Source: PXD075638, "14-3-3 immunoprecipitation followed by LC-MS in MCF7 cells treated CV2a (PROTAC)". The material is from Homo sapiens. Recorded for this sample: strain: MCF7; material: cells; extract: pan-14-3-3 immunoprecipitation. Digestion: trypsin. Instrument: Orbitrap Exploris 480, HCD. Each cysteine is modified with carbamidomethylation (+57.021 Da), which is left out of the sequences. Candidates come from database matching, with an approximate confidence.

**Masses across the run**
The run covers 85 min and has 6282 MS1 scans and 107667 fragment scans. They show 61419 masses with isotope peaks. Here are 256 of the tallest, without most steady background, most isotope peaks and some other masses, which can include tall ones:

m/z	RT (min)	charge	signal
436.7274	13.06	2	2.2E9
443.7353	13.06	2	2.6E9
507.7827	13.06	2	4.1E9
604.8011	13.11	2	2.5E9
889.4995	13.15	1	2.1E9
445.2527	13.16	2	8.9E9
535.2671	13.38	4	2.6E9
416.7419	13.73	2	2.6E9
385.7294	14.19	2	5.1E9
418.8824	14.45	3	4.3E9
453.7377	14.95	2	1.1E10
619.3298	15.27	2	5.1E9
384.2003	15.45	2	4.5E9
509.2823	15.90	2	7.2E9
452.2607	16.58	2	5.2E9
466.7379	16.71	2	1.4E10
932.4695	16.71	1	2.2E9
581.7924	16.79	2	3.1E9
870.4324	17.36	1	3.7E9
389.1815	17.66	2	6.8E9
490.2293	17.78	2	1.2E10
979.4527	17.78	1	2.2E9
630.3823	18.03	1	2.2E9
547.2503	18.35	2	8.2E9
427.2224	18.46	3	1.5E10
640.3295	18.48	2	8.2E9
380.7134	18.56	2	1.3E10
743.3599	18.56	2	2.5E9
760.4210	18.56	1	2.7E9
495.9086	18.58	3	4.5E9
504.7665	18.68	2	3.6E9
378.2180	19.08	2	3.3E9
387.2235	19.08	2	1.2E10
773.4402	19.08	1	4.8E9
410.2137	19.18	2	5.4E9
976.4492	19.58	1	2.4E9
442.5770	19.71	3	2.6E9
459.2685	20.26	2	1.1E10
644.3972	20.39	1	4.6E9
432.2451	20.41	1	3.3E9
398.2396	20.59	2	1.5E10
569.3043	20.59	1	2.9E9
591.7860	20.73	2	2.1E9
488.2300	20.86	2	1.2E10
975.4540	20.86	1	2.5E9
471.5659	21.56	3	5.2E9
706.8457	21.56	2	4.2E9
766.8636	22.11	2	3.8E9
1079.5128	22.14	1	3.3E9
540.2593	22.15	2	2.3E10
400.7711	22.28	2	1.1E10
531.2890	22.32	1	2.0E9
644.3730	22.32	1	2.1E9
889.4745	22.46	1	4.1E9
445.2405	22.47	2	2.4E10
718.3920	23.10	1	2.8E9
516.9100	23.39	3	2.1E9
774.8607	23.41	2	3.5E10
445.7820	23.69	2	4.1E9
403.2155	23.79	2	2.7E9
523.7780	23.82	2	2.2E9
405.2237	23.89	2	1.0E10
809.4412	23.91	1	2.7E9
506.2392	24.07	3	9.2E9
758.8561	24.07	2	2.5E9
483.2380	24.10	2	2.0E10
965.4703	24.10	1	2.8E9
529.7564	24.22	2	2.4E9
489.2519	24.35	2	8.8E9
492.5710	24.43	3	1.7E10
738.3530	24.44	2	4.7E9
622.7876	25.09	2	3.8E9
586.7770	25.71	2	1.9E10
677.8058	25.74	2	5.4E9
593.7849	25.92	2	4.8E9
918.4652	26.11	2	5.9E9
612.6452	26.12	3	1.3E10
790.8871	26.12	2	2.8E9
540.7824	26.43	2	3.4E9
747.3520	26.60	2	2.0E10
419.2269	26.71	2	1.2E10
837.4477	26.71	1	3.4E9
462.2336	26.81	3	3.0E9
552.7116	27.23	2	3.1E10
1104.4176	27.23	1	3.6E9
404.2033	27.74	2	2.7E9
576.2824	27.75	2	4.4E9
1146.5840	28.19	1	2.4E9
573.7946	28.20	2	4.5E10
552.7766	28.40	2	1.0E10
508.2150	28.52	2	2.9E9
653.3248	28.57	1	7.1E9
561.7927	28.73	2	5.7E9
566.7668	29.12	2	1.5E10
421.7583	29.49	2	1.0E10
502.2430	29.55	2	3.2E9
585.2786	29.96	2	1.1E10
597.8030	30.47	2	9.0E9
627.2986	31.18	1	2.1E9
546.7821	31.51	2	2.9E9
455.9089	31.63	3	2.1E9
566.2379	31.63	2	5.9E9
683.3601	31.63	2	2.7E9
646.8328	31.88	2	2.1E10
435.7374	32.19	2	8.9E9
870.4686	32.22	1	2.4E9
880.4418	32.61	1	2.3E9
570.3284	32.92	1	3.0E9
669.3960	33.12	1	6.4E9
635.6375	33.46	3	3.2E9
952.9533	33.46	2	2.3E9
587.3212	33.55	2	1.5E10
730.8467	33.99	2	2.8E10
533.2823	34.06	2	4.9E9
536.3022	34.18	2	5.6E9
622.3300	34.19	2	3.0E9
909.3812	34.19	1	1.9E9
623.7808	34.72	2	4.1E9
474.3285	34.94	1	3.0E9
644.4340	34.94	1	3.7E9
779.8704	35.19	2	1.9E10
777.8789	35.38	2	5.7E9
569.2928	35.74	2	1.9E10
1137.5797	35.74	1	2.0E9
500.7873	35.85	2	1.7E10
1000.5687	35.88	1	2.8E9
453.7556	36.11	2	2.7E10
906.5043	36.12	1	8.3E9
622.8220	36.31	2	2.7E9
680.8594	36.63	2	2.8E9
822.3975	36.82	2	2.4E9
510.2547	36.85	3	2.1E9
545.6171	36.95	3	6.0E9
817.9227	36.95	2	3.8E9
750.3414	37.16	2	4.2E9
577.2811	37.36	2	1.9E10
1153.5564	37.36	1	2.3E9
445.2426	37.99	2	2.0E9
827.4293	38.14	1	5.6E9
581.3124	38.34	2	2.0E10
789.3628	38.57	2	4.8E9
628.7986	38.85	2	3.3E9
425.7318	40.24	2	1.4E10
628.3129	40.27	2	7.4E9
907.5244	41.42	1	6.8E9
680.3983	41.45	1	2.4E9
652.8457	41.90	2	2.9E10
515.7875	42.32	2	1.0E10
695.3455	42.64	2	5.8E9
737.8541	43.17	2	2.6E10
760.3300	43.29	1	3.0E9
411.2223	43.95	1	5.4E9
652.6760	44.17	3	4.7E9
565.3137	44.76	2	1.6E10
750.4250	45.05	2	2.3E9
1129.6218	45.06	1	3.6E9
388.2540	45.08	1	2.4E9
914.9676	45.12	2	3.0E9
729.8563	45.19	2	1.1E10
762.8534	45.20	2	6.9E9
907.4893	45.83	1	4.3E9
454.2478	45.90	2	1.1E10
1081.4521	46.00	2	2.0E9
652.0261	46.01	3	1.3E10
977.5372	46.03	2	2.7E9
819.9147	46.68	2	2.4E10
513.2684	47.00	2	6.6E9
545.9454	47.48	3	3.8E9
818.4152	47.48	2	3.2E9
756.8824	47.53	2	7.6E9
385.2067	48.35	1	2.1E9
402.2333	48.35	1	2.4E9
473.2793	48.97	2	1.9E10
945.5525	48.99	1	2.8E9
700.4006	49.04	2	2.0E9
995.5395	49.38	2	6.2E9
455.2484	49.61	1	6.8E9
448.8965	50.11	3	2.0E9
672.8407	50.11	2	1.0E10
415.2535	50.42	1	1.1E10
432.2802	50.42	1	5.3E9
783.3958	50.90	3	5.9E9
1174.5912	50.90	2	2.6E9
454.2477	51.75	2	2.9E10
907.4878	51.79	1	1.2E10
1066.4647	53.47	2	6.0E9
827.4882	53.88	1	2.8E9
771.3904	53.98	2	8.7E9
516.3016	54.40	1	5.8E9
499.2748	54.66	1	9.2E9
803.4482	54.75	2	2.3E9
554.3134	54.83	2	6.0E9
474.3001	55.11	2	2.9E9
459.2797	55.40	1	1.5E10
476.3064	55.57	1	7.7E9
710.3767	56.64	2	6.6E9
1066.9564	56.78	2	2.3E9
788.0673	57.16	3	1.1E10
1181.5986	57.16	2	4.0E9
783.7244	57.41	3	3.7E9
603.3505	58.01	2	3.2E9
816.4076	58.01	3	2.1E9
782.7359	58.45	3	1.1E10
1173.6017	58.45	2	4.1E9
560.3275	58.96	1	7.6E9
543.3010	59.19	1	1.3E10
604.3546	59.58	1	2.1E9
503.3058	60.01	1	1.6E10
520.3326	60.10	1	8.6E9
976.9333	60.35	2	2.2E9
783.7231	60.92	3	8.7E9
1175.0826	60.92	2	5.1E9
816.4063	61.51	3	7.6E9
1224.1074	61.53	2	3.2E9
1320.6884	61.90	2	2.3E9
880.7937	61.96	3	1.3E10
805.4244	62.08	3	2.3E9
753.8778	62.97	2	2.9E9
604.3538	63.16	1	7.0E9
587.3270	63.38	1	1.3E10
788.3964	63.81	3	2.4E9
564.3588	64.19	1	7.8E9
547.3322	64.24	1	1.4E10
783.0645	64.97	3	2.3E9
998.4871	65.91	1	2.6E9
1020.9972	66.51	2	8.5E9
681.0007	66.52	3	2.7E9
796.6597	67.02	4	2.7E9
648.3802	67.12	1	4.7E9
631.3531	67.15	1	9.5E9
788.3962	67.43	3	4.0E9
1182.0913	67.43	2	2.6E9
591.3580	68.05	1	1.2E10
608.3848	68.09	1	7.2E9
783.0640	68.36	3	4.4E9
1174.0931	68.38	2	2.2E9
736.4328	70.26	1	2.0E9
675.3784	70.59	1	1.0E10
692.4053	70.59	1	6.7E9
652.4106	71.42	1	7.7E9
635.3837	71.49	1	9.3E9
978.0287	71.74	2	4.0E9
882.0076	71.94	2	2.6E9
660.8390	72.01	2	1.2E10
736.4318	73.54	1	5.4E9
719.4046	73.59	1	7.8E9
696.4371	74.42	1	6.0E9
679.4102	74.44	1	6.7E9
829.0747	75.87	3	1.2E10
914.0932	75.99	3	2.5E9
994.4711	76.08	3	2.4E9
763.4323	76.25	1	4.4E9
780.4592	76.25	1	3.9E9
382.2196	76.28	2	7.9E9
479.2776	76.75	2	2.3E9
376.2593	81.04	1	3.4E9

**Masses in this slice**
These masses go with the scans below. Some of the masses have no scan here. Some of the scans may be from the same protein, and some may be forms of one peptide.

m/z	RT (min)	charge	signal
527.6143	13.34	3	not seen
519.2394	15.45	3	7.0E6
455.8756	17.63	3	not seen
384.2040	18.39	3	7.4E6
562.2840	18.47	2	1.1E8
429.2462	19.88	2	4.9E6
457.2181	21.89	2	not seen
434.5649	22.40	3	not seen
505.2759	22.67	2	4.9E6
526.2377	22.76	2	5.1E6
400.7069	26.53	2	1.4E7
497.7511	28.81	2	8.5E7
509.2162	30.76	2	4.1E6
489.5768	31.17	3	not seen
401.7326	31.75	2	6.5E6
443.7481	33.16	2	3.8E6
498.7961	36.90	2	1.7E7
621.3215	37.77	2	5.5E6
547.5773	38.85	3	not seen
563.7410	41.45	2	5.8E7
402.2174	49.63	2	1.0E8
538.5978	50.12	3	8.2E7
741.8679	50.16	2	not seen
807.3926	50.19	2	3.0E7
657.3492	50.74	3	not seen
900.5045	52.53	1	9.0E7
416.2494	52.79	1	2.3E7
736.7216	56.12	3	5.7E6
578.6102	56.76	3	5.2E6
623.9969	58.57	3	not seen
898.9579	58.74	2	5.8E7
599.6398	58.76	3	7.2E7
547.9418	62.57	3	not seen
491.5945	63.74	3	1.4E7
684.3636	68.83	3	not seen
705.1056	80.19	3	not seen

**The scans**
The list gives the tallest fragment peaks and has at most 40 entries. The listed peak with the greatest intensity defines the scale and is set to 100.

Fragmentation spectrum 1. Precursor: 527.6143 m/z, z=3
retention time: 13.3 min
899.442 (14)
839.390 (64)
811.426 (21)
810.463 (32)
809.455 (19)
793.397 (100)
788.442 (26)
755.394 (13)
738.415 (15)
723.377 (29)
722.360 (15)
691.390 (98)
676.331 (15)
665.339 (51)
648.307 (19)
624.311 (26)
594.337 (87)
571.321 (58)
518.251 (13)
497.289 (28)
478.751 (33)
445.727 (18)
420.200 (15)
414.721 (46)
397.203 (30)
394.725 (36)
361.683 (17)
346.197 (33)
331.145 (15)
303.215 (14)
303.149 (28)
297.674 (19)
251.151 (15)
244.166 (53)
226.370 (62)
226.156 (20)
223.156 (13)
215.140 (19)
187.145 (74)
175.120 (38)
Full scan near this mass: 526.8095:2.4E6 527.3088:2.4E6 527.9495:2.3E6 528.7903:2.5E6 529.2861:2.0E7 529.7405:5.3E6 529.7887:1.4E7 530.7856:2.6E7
Fragment matches:
- y1, 175.120
- y4, 497.289
- y5, 594.337
- y5 2+, 297.674
- y6, 691.390
- y6 2+, 346.197
- y7, 788.442
- y7 2+, 394.725
- y14 2+, 755.394
- b7, 665.339
- b8, 793.397
- b8 2+, 397.203
- b9 2+, 445.727
- b7-NH3, 648.307
Peptide: APARPGDQPPPPPQR 99%

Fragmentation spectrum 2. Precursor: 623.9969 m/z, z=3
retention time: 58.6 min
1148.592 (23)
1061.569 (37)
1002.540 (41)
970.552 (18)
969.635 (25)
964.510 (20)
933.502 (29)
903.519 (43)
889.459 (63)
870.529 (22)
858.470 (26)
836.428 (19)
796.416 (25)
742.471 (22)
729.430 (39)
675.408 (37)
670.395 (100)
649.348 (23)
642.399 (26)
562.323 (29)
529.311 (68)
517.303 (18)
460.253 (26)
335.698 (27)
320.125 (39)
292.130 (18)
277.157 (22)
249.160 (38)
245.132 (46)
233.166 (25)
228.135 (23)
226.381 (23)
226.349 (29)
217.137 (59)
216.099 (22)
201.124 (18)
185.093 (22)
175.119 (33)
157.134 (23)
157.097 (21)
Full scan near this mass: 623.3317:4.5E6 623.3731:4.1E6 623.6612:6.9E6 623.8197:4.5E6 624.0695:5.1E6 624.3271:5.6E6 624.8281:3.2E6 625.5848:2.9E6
Fragment matches:
- y1, 175.119
- y4, 460.253
- y6, 670.395
- y6 2+, 335.698
- y8, 858.470
- b5, 649.348
- b6, 796.416
Peptide: FRPFTFSQSTPIGLDR isolated at M+1 90%

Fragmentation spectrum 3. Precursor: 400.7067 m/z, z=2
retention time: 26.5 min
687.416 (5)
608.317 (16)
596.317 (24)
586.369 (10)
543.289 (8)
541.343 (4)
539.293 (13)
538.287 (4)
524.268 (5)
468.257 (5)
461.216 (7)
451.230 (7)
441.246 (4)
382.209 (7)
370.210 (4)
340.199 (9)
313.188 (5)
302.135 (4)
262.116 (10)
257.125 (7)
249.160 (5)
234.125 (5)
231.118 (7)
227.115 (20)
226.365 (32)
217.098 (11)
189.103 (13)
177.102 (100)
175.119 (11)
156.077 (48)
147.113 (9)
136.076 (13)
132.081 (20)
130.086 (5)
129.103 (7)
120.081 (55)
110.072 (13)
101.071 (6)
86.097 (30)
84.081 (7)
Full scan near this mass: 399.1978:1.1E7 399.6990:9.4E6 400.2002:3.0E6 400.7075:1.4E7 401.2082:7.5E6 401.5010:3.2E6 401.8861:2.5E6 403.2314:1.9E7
Fragment matches:
- y1, 156.077
- y2, 227.115
- y5, 468.257
- y6, 539.293
- b2, 262.116
- a2, 234.125
- internal AVAA, 313.188
- imm(H), 110.072
- imm(F), 120.081
Peptide: FNAVAAAH 95%

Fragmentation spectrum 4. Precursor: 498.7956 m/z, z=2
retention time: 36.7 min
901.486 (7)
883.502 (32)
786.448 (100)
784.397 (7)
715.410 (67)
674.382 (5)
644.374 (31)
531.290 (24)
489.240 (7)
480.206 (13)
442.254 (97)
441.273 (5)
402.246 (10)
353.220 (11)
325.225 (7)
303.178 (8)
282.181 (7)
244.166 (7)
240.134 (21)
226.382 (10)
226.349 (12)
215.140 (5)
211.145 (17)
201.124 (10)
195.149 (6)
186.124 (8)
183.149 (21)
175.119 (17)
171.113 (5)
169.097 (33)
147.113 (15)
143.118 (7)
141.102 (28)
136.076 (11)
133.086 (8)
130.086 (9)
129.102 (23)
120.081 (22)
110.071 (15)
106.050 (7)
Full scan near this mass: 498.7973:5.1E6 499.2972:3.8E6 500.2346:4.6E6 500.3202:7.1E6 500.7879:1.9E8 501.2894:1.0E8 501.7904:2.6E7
Fragment matches:
- y1, 175.119
- y3, 402.246
- y4, 531.290
- y5, 644.374
- y6, 715.410
- y7, 786.448
- y8, 883.502
- y8 2+, 442.254
- b2, 211.145
- b3, 282.181
- b4, 353.220
- a2, 183.149
- a4, 325.225
- internal PA-CO, 141.102
- internal PA, 169.097
- internal PAA, 240.134
Peptide: LPAALEQVR 99%

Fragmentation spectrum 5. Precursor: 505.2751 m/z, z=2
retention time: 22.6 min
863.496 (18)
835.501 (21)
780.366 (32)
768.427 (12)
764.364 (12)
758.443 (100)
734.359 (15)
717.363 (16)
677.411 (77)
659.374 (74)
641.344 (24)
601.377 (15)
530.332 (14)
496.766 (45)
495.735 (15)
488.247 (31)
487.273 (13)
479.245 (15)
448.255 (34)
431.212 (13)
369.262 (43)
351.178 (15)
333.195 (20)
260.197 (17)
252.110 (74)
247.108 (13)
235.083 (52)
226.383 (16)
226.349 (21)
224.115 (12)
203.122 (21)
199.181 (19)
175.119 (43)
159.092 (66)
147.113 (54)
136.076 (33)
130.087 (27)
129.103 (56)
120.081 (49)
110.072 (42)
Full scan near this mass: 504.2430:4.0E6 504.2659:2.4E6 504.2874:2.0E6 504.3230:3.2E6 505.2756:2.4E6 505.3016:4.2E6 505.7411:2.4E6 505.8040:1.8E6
Fragment matches:
- y1, 175.119
- y4, 530.332
- y5, 659.374
- y6, 758.443
- y7 2+, 448.255
- b2, 252.110
- b3, 351.178
- b2-NH3, 235.083
- a2, 224.115
- parent-NH3 2+, 496.766
- imm(H), 110.072
Peptide: NHVEELLR 99%
Probably co-isolated: RVLPPNWK, charge 2, m/z 505.30; its peaks: y1 147.113, y2 333.195, b3 369.262, y5 641.344, b6 677.411, b7 863.496

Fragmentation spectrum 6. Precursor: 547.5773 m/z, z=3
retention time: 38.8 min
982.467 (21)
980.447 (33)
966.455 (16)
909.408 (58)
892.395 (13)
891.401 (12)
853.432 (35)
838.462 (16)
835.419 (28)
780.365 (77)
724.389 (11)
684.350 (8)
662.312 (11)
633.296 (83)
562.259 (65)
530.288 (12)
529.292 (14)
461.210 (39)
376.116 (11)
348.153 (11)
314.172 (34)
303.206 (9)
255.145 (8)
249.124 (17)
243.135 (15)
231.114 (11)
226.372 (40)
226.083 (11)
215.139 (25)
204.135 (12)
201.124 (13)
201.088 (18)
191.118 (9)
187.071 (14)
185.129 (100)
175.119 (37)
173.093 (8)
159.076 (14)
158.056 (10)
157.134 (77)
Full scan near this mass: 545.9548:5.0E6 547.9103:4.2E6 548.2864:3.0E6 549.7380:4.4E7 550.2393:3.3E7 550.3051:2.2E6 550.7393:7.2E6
Fragment matches:
- y2, 204.135
- y3, 303.206
- y8, 835.419
- y9, 966.455
- y12 2+, 662.312
- b2, 187.071
- a2, 159.076
Peptide: ADMEDLMSSKDDVGK 90%

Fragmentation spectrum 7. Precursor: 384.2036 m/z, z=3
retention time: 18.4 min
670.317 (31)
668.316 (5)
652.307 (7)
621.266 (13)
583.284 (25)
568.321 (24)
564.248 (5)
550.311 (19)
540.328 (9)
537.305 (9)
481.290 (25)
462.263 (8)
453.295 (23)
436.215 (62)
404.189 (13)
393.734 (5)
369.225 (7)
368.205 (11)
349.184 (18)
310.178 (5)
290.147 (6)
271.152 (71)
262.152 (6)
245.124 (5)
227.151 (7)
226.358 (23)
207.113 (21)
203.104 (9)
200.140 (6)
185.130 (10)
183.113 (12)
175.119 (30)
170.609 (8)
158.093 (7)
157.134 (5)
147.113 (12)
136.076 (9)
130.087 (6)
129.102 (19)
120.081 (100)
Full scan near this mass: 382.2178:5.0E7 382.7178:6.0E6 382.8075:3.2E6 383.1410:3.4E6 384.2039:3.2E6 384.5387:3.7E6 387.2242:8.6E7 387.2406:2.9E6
Fragment matches:
- y1, 175.119
- y2, 262.152
- y3, 349.184
- y4, 436.215
- y5, 583.284
- y6, 670.317
- b3, 271.152
- b4, 368.205
- b5, 481.290
- b6, 568.321
- y1-NH3, 158.093
- y2-NH3, 245.124
- y6-H2O, 652.307
- b6-H2O, 550.311
- a5, 453.295
- a6, 540.328
- imm(F), 120.081
Peptide: RGGPISFSSSR 99%

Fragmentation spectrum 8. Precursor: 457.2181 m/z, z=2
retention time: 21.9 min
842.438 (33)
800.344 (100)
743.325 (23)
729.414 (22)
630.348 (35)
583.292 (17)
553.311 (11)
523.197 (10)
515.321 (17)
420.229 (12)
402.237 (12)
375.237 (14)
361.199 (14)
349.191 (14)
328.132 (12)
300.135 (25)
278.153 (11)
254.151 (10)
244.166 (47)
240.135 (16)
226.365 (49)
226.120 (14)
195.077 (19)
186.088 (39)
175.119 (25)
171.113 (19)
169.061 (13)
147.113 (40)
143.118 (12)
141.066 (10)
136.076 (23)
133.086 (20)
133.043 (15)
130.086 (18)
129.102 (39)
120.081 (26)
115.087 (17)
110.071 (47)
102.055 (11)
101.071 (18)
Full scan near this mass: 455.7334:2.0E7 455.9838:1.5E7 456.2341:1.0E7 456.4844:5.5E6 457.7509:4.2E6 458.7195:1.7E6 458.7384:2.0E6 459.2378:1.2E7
Fragment matches:
- y1, 147.113
- y2, 278.153
- y3, 349.191
- y4, 420.229
- y5, 583.292
- y6, 743.325
- y7, 800.344
- b2, 171.113
- y1-H2O, 129.102
- y1-NH3, 130.086
- a2, 143.118
- imm(C(cam)), 133.043
- imm(Y), 136.076
Peptide: IGCYAAMK 99%
Probably co-isolated: ANVDISAPK, charge 2, m/z 457.75; its peaks: b2 186.088, y2 244.166, y4 402.237, y5 515.321, y6 630.348, y7 729.414

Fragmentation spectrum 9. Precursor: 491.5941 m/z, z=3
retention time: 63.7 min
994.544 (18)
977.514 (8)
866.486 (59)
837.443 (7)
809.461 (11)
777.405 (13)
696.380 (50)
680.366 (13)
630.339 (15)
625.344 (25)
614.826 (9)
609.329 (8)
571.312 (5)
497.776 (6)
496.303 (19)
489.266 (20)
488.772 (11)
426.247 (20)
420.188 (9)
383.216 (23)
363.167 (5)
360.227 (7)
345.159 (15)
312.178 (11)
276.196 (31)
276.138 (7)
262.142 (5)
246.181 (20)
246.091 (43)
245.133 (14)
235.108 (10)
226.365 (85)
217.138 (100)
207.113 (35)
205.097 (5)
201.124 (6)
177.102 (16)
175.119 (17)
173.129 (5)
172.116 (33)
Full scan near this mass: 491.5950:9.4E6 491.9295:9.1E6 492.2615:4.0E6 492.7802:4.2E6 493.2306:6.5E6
Fragment matches:
- y1, 175.119
- y2, 312.178
- y3, 383.216
- y4, 496.303
- y5, 625.344
- y6, 696.380
- y7, 809.461
- y8, 866.486
- y9, 994.544
- y9 2+, 497.776
- y10 2+, 571.312
- y11 2+, 614.826
- b2, 245.133
- b7, 777.405
- y9-NH3, 977.514
- y9-H2O 2+, 488.772
- y9-NH3 2+, 489.266
- a2, 217.138
- internal LS-CO, 173.129
- internal LS, 201.124
- internal SF-CO, 207.113
- internal SF, 235.108
- internal SFQ-H2O, 345.159
- internal SFQ, 363.167
- internal SFQG, 420.188
Peptide: MLSFQGLAELAHR 99%

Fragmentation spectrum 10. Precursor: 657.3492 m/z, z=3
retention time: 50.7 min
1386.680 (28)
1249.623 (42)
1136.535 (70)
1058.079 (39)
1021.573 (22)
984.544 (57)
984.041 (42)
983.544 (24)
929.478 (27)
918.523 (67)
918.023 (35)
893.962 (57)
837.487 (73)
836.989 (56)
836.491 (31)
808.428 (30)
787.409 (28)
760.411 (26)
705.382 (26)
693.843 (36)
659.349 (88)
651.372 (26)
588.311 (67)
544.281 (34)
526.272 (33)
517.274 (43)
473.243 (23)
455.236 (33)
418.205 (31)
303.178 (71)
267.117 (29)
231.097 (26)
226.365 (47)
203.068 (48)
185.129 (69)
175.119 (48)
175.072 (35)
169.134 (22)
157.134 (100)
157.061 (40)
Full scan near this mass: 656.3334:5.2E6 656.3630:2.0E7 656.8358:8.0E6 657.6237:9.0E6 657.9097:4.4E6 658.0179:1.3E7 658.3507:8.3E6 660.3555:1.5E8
Fragment matches: no ion series assigned
Peptide: not identified
A peptide near this m/z would explain some peaks: LASTLVHLGEYQAAVDGAR, charge 3, m/z 657.68; its peaks: y1 175.119, b2 185.129, y3 303.178, y4 418.205, y5 517.274, y6 588.311, y7 659.349, y8 787.409, b10 1021.573, y11 1136.535, y12 1249.623, y13 1386.680

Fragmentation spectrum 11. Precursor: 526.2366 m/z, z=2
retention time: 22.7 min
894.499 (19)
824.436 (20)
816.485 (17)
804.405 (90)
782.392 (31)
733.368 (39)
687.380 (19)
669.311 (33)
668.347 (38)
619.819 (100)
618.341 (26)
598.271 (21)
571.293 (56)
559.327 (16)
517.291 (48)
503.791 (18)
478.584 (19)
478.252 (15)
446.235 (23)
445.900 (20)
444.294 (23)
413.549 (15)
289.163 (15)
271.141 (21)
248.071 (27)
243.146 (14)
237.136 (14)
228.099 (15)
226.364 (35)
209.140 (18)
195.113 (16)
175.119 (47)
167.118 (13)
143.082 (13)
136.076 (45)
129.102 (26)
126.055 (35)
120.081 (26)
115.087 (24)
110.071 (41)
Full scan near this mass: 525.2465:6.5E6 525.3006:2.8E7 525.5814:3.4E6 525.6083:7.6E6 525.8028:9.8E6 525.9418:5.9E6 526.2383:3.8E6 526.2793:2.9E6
Fragment matches:
- y1, 175.119
- y5, 618.341
- y6, 733.368
- y7, 804.405
- b2, 248.071
Peptide: SCADCVLAR 99%

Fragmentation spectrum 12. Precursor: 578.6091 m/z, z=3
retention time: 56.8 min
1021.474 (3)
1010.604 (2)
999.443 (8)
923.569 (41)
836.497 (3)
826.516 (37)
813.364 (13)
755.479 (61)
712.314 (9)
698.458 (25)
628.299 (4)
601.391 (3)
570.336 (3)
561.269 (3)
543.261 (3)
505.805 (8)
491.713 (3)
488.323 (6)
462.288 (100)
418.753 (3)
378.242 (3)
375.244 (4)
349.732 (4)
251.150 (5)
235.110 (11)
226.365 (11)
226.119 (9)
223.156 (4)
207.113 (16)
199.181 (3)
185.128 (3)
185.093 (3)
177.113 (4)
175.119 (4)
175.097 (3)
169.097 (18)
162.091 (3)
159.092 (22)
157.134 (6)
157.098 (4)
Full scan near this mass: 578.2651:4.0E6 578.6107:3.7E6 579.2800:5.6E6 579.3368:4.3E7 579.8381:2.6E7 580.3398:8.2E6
Fragment matches:
- y9, 1021.474
- y11 2+, 628.299
- b2, 185.128
- a2, 157.134
Peptide: LAYMPHTFFIGDHAN 35%

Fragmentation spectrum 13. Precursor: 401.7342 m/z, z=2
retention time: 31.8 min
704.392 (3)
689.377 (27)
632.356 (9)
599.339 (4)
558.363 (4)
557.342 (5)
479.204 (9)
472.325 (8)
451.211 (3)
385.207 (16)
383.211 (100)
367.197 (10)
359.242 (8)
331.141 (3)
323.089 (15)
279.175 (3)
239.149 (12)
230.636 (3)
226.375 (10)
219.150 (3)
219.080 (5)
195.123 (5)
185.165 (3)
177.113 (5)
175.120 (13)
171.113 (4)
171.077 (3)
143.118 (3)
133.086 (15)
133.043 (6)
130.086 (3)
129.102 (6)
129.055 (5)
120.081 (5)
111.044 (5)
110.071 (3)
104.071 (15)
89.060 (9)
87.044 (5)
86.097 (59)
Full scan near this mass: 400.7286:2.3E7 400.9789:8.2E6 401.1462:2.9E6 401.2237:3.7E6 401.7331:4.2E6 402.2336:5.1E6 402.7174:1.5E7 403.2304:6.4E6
Fragment matches:
- y1, 175.120
- y3, 359.242
- y4, 472.325
- y5, 632.356
- y6, 689.377
- b2, 171.113
- b3, 331.141
- a2, 143.118
- imm(L/I), 86.097
- imm(C(cam)), 133.043
Peptide: LGCLLAR 98%

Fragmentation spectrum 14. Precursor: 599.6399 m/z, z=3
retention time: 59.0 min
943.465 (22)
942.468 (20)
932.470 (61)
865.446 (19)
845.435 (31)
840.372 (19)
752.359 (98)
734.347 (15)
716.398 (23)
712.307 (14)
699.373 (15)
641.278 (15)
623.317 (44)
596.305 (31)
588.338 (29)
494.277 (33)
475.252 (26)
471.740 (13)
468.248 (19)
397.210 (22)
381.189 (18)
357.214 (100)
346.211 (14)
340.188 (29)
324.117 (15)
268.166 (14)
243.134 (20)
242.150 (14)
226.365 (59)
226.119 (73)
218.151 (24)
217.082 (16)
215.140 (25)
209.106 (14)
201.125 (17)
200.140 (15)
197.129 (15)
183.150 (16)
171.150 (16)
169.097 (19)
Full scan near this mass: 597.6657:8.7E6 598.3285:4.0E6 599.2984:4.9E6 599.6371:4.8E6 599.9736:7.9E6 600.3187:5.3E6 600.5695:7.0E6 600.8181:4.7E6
Fragment matches:
- y2, 218.151
- y3, 346.211
- y4, 475.252
- y5, 588.338
- y6, 716.398
- y7, 845.435
- y8, 932.470
- b2, 209.106
- b4, 381.189
- b5, 494.277
- b6, 623.317
- b7, 752.359
- b8, 865.446
- y2-H2O, 200.140
- y2-NH3, 201.125
- y6-NH3, 699.373
- b7-H2O, 734.347
- internal LE-CO, 215.140
- internal SE, 217.082
- internal QL, 242.150
- internal LE, 243.134
- internal ATAL, 357.214
Peptide: HATALEELSEQLEQAK 99%

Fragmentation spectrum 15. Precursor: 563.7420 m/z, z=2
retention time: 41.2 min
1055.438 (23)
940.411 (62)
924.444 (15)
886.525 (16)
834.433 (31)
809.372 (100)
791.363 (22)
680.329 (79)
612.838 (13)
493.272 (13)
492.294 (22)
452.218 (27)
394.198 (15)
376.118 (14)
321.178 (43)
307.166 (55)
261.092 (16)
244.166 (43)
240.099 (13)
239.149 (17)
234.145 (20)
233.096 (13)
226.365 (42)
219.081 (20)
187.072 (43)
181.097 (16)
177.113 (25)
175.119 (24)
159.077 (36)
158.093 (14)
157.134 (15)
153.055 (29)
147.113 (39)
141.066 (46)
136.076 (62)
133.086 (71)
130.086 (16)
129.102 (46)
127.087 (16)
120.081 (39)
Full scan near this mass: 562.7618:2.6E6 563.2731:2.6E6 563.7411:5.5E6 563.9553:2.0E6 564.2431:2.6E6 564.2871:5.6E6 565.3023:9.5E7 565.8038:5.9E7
Compared with scan 6, the neutral mass is about 514.24 Da lighter. The peaks in common include that scan's b2. Moved by the same mass: that scan's y8 to 321.178 (y3 here), y9 to 452.218 (y4 here).
Fragment matches:
- y1, 147.113
- y2, 234.145
- y3, 321.178
- y4, 452.218
- y6, 680.329
- y7, 809.372
- y8, 940.411
- y9, 1055.438
- b2, 187.072
- y1-H2O, 129.102
- y1-NH3, 130.086
- y7-H2O, 791.363
- a2, 159.077
- internal MS, 219.081
- internal ME-CO, 233.096
- internal ME, 261.092
- internal DME, 376.118
Peptide: ADMEDLMSSK 99%

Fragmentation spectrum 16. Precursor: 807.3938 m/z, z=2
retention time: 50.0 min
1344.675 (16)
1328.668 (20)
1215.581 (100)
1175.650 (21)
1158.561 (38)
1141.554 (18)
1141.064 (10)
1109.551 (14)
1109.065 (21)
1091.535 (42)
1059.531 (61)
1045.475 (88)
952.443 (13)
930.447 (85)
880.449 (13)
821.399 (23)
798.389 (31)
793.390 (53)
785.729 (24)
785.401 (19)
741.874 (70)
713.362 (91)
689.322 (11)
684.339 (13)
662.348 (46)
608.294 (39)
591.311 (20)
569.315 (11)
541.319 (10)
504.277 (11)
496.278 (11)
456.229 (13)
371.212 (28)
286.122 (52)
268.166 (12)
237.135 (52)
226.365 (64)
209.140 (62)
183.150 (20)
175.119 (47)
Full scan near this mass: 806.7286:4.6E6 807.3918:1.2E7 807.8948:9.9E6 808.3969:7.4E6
Fragment matches:
- y1, 175.119
- y4, 504.277
- y5, 591.311
- y6, 662.348
- y7, 793.390
- y8, 930.447
- y9, 1045.475
- y10, 1158.561
- y11, 1215.581
- y11 2+, 608.294
- y12, 1328.668
- y13 2+, 713.362
- y14 2+, 741.874
- b3, 286.122
- b5, 456.229
- b6, 569.315
- b7, 684.339
- b8, 821.399
- b9, 952.443
- a6, 541.319
- parent-H2O 2+, 798.389
- internal GPL, 268.166
- internal PLGLD, 496.278
Peptide: MGPLGLDHMASSIER 99%

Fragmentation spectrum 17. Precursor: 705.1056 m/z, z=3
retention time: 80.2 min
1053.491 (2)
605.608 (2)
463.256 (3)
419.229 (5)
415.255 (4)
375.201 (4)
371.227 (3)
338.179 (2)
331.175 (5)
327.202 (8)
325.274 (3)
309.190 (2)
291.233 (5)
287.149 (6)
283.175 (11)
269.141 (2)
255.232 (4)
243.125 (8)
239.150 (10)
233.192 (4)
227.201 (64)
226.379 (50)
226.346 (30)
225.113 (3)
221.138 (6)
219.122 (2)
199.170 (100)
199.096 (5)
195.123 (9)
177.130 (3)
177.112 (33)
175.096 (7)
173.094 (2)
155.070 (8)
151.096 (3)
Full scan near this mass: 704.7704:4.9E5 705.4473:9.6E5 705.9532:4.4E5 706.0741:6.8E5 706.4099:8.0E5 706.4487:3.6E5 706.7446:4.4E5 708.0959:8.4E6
Fragment matches: no ion series assigned
Peptide: unassigned

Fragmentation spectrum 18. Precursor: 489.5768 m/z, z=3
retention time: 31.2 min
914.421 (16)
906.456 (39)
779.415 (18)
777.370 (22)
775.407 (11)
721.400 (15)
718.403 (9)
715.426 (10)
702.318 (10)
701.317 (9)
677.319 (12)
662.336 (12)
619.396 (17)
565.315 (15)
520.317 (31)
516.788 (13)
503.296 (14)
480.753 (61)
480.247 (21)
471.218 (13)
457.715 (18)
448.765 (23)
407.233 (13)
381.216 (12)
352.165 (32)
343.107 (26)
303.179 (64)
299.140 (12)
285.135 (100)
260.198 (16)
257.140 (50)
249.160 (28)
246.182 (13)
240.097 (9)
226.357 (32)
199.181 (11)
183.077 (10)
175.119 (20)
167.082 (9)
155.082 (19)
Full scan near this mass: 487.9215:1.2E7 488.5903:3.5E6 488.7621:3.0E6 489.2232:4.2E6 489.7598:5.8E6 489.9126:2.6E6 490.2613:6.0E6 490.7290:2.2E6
Fragment matches:
- y2, 246.182
- y7, 777.370
- y8, 914.421
- y8 2+, 457.715
- y11 2+, 677.319
- a2, 249.160
Peptide: IYYIHTADDEVK 90%

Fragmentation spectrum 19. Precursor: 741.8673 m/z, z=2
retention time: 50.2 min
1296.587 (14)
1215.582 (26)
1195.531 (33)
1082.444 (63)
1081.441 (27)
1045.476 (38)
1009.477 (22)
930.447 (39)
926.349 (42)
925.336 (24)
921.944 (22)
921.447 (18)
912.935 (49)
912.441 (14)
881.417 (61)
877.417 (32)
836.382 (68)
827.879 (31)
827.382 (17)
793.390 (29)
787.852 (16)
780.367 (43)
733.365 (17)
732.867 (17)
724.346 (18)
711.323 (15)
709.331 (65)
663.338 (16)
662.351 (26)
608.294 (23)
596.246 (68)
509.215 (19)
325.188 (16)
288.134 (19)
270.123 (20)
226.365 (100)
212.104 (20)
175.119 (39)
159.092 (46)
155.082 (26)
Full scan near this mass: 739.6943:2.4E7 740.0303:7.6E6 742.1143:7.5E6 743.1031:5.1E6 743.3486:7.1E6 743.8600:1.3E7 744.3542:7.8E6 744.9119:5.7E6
Compared with scan 16, the neutral mass is about 131.05 Da lighter. Recurring here: scan 16's y1, y6, y7, y8, y9, y11 and y11 2+.
Fragment matches:
- y1, 175.119
- y6, 662.351
- y7, 793.390
- y8, 930.447
- y9, 1045.476
- y11, 1215.582
- y11 2+, 608.294
- b2, 155.082
- b4, 325.188
- y8-H2O, 912.441
- parent-H2O 2+, 732.867
- parent-NH3 2+, 733.365
Peptide: GPLGLDHMASSIER 90%

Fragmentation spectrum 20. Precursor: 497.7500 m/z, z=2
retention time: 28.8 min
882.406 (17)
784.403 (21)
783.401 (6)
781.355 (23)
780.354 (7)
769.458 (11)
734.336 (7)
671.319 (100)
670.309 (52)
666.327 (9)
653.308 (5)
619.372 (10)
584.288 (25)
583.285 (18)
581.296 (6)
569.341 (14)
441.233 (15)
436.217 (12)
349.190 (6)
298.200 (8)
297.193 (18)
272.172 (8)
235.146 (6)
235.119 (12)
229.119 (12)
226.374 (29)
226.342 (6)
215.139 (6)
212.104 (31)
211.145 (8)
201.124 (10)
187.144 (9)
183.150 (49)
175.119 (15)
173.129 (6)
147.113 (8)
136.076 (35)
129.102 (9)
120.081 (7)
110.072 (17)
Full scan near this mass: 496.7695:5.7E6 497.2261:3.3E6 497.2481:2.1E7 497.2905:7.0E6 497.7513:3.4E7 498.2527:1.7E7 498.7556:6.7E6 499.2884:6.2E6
Against scan 7, the neutral mass is about 156.10 Da lighter. Shared peaks include that scan's y1, y4 and y5. Shifted by that mass: that scan's b4 to 212.104 (b3 here).
Fragment matches:
- y1, 175.119
- y4, 436.217
- y5, 583.285
- y7, 783.401
- b3, 212.104
- imm(F), 120.081
Peptide: GGPISFSSSR 99%

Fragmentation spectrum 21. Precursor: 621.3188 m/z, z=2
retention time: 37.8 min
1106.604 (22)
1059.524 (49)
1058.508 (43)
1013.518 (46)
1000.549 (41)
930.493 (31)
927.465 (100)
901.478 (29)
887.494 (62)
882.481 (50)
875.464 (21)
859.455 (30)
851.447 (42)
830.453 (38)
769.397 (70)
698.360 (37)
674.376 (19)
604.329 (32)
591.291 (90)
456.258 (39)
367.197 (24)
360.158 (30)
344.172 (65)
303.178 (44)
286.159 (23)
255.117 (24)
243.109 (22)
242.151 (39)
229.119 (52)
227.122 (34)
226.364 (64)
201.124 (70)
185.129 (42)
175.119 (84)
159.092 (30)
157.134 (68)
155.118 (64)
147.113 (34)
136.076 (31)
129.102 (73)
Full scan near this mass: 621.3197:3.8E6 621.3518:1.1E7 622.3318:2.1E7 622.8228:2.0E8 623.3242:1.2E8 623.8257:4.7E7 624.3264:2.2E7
Fragment matches:
- y1, 175.119
- y4, 456.258
- y6, 698.360
- y7, 769.397
- y8, 882.481
- y9, 1013.518
- b2, 229.119
- b3, 360.158
- a2, 201.124
Peptide: DIMLANQPSPR 99%

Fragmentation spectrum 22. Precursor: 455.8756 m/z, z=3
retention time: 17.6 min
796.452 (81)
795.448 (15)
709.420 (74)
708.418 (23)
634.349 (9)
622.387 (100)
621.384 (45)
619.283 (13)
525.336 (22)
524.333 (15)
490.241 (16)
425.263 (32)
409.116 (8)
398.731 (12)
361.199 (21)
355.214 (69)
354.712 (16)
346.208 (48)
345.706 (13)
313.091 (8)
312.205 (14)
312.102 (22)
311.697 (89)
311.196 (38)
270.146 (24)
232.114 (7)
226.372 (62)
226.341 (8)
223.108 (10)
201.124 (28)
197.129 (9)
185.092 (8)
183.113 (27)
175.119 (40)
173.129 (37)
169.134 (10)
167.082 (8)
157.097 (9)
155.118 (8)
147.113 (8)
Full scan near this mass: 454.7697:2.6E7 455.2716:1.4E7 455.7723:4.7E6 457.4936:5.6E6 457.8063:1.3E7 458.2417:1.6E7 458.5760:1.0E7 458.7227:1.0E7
Fragment matches:
- y1, 175.119
- y2, 361.199
- y3, 490.241
- y4, 619.283
- a2, 232.114
Peptide: QMKEETEEWR 90%

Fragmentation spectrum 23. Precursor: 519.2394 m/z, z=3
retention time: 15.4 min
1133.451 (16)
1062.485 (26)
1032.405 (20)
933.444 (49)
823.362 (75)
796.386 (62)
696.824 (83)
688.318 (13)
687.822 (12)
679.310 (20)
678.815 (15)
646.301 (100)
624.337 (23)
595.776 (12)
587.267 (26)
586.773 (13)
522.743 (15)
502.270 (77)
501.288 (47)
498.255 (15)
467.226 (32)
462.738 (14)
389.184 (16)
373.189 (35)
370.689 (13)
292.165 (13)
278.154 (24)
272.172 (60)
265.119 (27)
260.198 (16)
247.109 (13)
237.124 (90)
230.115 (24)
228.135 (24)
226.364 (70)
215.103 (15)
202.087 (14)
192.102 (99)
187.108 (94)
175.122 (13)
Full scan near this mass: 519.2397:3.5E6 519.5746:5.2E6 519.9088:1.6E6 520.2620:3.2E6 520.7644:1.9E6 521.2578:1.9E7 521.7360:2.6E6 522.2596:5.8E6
Fragment matches:
- y2, 260.198
- y5, 624.337
- y7, 796.386
- y8, 933.444
- y8 2+, 467.226
- y9, 1062.485
- y10 2+, 595.776
- y11 2+, 646.301
- y12 2+, 696.824
- b2, 265.119
- y9-H2O 2+, 522.743
- y10-H2O 2+, 586.773
- y10-NH3 2+, 587.267
- y12-H2O 2+, 687.822
- y12-NH3 2+, 688.318
- b2-H2O, 247.109
- a2, 237.124
- internal NI, 228.135
- internal TQ, 230.115
Peptide: YTTQEHGDYSNIK 99%

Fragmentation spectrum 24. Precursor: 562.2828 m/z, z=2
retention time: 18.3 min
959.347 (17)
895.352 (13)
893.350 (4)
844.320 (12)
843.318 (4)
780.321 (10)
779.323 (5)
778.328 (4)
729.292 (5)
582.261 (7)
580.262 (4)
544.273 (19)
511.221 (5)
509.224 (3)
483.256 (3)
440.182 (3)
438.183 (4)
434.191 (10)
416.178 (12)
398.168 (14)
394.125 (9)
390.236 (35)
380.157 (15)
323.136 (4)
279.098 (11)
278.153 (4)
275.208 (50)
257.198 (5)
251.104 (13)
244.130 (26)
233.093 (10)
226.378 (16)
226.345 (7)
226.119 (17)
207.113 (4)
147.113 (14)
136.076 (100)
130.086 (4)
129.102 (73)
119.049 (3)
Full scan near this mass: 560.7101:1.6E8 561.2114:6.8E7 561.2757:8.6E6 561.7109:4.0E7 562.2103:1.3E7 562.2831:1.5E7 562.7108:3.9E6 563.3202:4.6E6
Fragment matches: no ion series assigned
Peptide: no reliable match

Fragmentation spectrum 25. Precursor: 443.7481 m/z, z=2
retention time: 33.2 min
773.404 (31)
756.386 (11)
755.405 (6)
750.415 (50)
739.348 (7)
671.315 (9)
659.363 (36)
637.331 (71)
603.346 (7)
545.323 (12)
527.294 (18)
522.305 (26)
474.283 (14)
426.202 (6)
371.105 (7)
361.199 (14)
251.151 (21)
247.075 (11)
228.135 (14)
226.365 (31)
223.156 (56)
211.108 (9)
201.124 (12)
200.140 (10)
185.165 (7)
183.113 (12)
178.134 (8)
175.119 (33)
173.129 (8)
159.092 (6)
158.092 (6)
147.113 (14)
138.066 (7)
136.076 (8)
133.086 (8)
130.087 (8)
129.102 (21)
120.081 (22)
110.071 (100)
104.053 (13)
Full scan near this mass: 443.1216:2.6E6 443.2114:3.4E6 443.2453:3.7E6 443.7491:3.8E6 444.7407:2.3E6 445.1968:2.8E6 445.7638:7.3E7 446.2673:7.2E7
Fragment matches:
- y1, 175.119
- y2, 361.199
- y3, 474.283
- y4, 545.323
- y5, 659.363
- y6, 773.404
- b2, 228.135
- y1-NH3, 158.092
- y6-NH3, 756.386
- b2-NH3, 211.108
- a2, 200.140
- imm(W), 159.092
Peptide: LNNAIWR 99%

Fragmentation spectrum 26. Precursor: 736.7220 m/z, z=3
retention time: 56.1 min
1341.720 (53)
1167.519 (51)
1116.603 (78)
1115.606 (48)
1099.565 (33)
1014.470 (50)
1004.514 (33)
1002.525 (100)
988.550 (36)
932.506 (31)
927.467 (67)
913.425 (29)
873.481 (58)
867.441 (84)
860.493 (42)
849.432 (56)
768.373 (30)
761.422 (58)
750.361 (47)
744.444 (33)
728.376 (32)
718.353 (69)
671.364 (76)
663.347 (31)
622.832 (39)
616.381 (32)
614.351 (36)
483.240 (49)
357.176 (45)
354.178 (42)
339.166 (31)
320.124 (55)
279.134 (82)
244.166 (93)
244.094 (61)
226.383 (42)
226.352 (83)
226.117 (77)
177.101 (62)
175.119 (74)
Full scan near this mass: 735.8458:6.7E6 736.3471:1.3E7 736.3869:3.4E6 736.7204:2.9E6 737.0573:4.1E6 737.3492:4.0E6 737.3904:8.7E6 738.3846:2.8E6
Fragment matches:
- y2, 244.166
- y6, 614.351
- y7, 761.422
- y8, 860.493
- y9, 988.550
- y10, 1116.603
- y11 2+, 622.832
- y12, 1341.720
- y12 2+, 671.364
- b4, 483.240
- b7, 768.373
- b8, 867.441
- b7-H2O, 750.361
- b8-H2O, 849.432
- internal PQQ, 354.178
- internal PQQQVF, 728.376
Peptide: HITMPTSVPQQQVFGLAEPK 99%

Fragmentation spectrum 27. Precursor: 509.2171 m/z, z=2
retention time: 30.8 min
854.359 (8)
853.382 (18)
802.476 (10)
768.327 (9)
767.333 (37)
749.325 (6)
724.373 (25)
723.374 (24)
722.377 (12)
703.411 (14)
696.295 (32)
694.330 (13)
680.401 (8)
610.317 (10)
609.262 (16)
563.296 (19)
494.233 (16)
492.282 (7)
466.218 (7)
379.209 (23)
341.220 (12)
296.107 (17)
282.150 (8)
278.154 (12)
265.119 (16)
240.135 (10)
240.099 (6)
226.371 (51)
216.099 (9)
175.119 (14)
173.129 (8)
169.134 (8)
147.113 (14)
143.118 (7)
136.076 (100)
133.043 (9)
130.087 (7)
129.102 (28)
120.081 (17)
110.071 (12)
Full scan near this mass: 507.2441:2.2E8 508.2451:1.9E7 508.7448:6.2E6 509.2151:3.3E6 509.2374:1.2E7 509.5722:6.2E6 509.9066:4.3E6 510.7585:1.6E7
Fragment matches:
- y1, 147.113
- y2, 278.154
- y4, 466.218
- y6, 694.330
- y1-H2O, 129.102
- y1-NH3, 130.087
- a1, 133.043
- a2, 296.107
- imm(Y), 136.076
Peptide: CYEVGMMK 90%
Probably co-isolated: EKEQLMASDDFGR, charge 3, m/z 509.24; its peaks: y1 175.119, y3 379.209, y4 494.233, y5 609.262, y6 696.295, y7 767.333

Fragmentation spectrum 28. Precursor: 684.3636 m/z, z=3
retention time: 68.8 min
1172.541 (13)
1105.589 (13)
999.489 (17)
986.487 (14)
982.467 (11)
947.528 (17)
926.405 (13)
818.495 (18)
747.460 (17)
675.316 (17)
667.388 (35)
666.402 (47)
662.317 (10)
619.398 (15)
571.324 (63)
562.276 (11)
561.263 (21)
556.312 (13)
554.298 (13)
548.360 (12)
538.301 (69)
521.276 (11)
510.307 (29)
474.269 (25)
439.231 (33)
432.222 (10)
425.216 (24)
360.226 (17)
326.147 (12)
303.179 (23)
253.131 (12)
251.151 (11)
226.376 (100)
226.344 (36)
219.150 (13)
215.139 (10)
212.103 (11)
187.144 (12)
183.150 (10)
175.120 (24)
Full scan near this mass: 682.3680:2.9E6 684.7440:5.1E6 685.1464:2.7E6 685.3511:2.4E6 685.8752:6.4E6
Fragment matches:
- y1, 175.120
- y4, 548.360
- y5, 619.398
- y6, 747.460
- y7, 818.495
- y8, 947.528
- y8 2+, 474.269
- y10, 1105.589
- b5, 562.276
Peptide: VHPPMPSSLSAEAQAFLLR 90%

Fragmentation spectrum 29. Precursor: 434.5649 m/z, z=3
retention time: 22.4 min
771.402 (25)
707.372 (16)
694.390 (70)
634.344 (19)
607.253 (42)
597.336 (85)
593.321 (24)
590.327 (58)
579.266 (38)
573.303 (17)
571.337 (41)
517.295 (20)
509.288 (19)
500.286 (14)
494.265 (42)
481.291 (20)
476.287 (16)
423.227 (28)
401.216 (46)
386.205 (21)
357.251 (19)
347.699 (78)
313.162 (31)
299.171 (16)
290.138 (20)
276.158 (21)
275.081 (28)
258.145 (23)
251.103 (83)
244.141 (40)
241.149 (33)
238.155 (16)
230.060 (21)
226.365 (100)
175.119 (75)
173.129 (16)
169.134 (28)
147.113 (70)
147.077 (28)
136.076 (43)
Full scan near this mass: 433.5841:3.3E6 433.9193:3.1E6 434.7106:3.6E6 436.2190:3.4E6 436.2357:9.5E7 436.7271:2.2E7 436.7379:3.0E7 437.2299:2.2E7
Fragment matches:
- y1, 147.113
- y6, 634.344
- y7, 771.402
- y7 2+, 386.205
- a2, 147.077
Peptide: SSELIHSGELTK isolated at M+1 50%

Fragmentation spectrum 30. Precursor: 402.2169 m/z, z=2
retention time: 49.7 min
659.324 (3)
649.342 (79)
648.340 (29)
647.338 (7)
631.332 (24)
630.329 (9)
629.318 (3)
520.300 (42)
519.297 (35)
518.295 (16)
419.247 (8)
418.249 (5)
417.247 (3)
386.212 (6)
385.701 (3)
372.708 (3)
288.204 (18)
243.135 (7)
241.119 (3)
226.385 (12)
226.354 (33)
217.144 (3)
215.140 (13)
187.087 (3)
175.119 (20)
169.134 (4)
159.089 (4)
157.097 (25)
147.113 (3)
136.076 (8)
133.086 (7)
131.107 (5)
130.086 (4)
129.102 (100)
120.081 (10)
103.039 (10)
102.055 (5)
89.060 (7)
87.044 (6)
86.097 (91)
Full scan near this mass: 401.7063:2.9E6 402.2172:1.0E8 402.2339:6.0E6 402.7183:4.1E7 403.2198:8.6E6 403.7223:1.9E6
Fragment matches:
- y1, 175.119
- y3, 417.247
- y4, 518.295
- y5, 647.338
- b2, 157.097
- b6, 629.318
- a2, 129.102
- imm(L/I), 86.097
- imm(E), 102.055
Peptide: VGQ(+0.98)TIER 50%

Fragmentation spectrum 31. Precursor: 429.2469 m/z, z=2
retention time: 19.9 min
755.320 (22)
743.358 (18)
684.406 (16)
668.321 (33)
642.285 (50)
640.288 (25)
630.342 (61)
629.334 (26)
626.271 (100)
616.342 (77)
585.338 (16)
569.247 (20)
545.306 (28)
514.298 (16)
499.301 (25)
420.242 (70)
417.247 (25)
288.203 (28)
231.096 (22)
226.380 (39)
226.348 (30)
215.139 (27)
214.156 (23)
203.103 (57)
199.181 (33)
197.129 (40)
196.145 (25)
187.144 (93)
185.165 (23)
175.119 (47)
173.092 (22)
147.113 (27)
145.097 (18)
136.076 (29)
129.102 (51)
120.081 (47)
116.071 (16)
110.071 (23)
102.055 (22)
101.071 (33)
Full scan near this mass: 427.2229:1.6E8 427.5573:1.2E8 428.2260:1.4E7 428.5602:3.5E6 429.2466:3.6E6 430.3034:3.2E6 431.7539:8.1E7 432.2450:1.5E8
Fragment matches:
- y1, 175.119
- y2, 288.203
- y3, 417.247
- y4, 545.306
- y5, 616.342
- a1, 101.071
- a2, 214.156
- parent-H2O 2+, 420.242
- imm(E), 102.055
Peptide: QLAQELR 98%

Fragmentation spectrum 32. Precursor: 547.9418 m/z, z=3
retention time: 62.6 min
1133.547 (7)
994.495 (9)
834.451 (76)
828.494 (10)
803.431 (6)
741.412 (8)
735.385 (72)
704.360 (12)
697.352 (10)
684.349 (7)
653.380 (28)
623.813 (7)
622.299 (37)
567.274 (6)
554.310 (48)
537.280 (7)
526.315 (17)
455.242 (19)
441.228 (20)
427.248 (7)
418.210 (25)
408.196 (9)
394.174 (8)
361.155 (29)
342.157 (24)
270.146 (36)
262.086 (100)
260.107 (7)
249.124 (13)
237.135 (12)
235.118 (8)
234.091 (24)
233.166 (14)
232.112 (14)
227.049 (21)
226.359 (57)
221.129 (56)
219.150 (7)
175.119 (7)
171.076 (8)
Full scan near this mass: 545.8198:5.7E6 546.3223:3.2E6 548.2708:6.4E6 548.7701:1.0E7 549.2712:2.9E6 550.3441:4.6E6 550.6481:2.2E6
Fragment matches:
- y3, 394.174
- y9, 1133.547
- y9 2+, 567.274
- y10 2+, 623.813
- y11 2+, 697.352
- b2, 249.124
- a2, 221.129
Peptide: TFFLFDHQLVSCK 90%

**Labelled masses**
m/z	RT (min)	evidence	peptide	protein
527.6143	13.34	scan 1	APARPGDQPPPPPQR	SAPCD2
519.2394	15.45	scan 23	YTTQEHGDYSNIK	SPATA13
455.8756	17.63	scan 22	QMKEETEEWR	SPECC1
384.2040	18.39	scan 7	RGGPISFSSSR	MYH10
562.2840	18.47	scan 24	unassigned	-
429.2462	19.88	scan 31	QLAQELR	MAP3K6
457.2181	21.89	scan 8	IGCYAAMK	GAN
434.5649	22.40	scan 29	SSELIHSGELTK isolated at M+1 (uncertain)	SPATA13, if the peptide is right
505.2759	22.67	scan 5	NHVEELLR	MAP3K6
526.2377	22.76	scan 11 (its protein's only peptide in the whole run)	SCADCVLAR	SEMA4C (rests on one peptide)
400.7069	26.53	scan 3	FNAVAAAH	EXOC4
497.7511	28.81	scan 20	GGPISFSSSR	MYH10
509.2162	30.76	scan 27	CYEVGMMK	ESR1
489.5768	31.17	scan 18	IYYIHTADDEVK	FREM2
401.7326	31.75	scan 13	LGCLLAR	MAP3K6 (or a close relative)
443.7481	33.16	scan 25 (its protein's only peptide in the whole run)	LNNAIWR	MLXIP (or a close relative) (rests on one peptide)
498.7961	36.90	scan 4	LPAALEQVR	NBR1
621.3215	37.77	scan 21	DIMLANQPSPR	SIK2
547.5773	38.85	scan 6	ADMEDLMSSKDDVGK	MYH10
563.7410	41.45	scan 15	ADMEDLMSSK	MYH10
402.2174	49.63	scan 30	VGQ(+0.98)TIER (uncertain)	HNRNPM, if the peptide is right
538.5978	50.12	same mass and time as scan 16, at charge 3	MGPLGLDHMASSIER	HNRNPM
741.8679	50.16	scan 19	GPLGLDHMASSIER	HNRNPM
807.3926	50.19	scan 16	MGPLGLDHMASSIER	HNRNPM
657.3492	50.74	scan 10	unassigned	-
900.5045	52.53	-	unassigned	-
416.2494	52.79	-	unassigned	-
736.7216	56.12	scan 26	HITMPTSVPQQQVFGLAEPK	SPATA13
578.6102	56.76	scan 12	LAYMPHTFFIGDHAN (only a guess)	OGT, if the peptide is right
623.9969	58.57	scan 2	FRPFTFSQSTPIGLDR isolated at M+1	SPATA13
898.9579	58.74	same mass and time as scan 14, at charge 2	HATALEELSEQLEQAK	MYH10
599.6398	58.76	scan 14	HATALEELSEQLEQAK	MYH10
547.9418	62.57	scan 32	TFFLFDHQLVSCK	SPATA13
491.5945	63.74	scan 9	MLSFQGLAELAHR	OGT
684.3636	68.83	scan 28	VHPPMPSSLSAEAQAFLLR	MAP3K6
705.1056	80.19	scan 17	unassigned	-

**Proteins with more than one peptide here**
- Scans 2, 23, 26 and 32: 4 peptides of Spermatogenesis-associated protein 13 (SPATA13, Q96N96). These scans cover residues 70-85, 396-408, 475-487 and 615-634 of its 652 residues. Scan 29 may belong here too.
- Scans 5, 13, 28 and 31: 4 peptides of Mitogen-activated protein kinase kinase kinase 6 (MAP3K6, O95382). These scans cover residues 422-428, 867-885, 1034-1041 and 1054-1060 of its 1288 residues. 1 of the peptides could also come from a close relative.
- Scans 6, 7, 14, 15 and 20: 5 peptides of Myosin-10 (MYH10, P35580). These scans cover residues 1201-1216, 1511-1525 and 1930-1940 of its 1976 residues.
- Scans 16 and 19: 2 peptides of Heterogeneous nuclear ribonucleoprotein M (HNRNPM, P52272). These scans cover residues 457-471 of its 730 residues. Scan 30 may belong here too.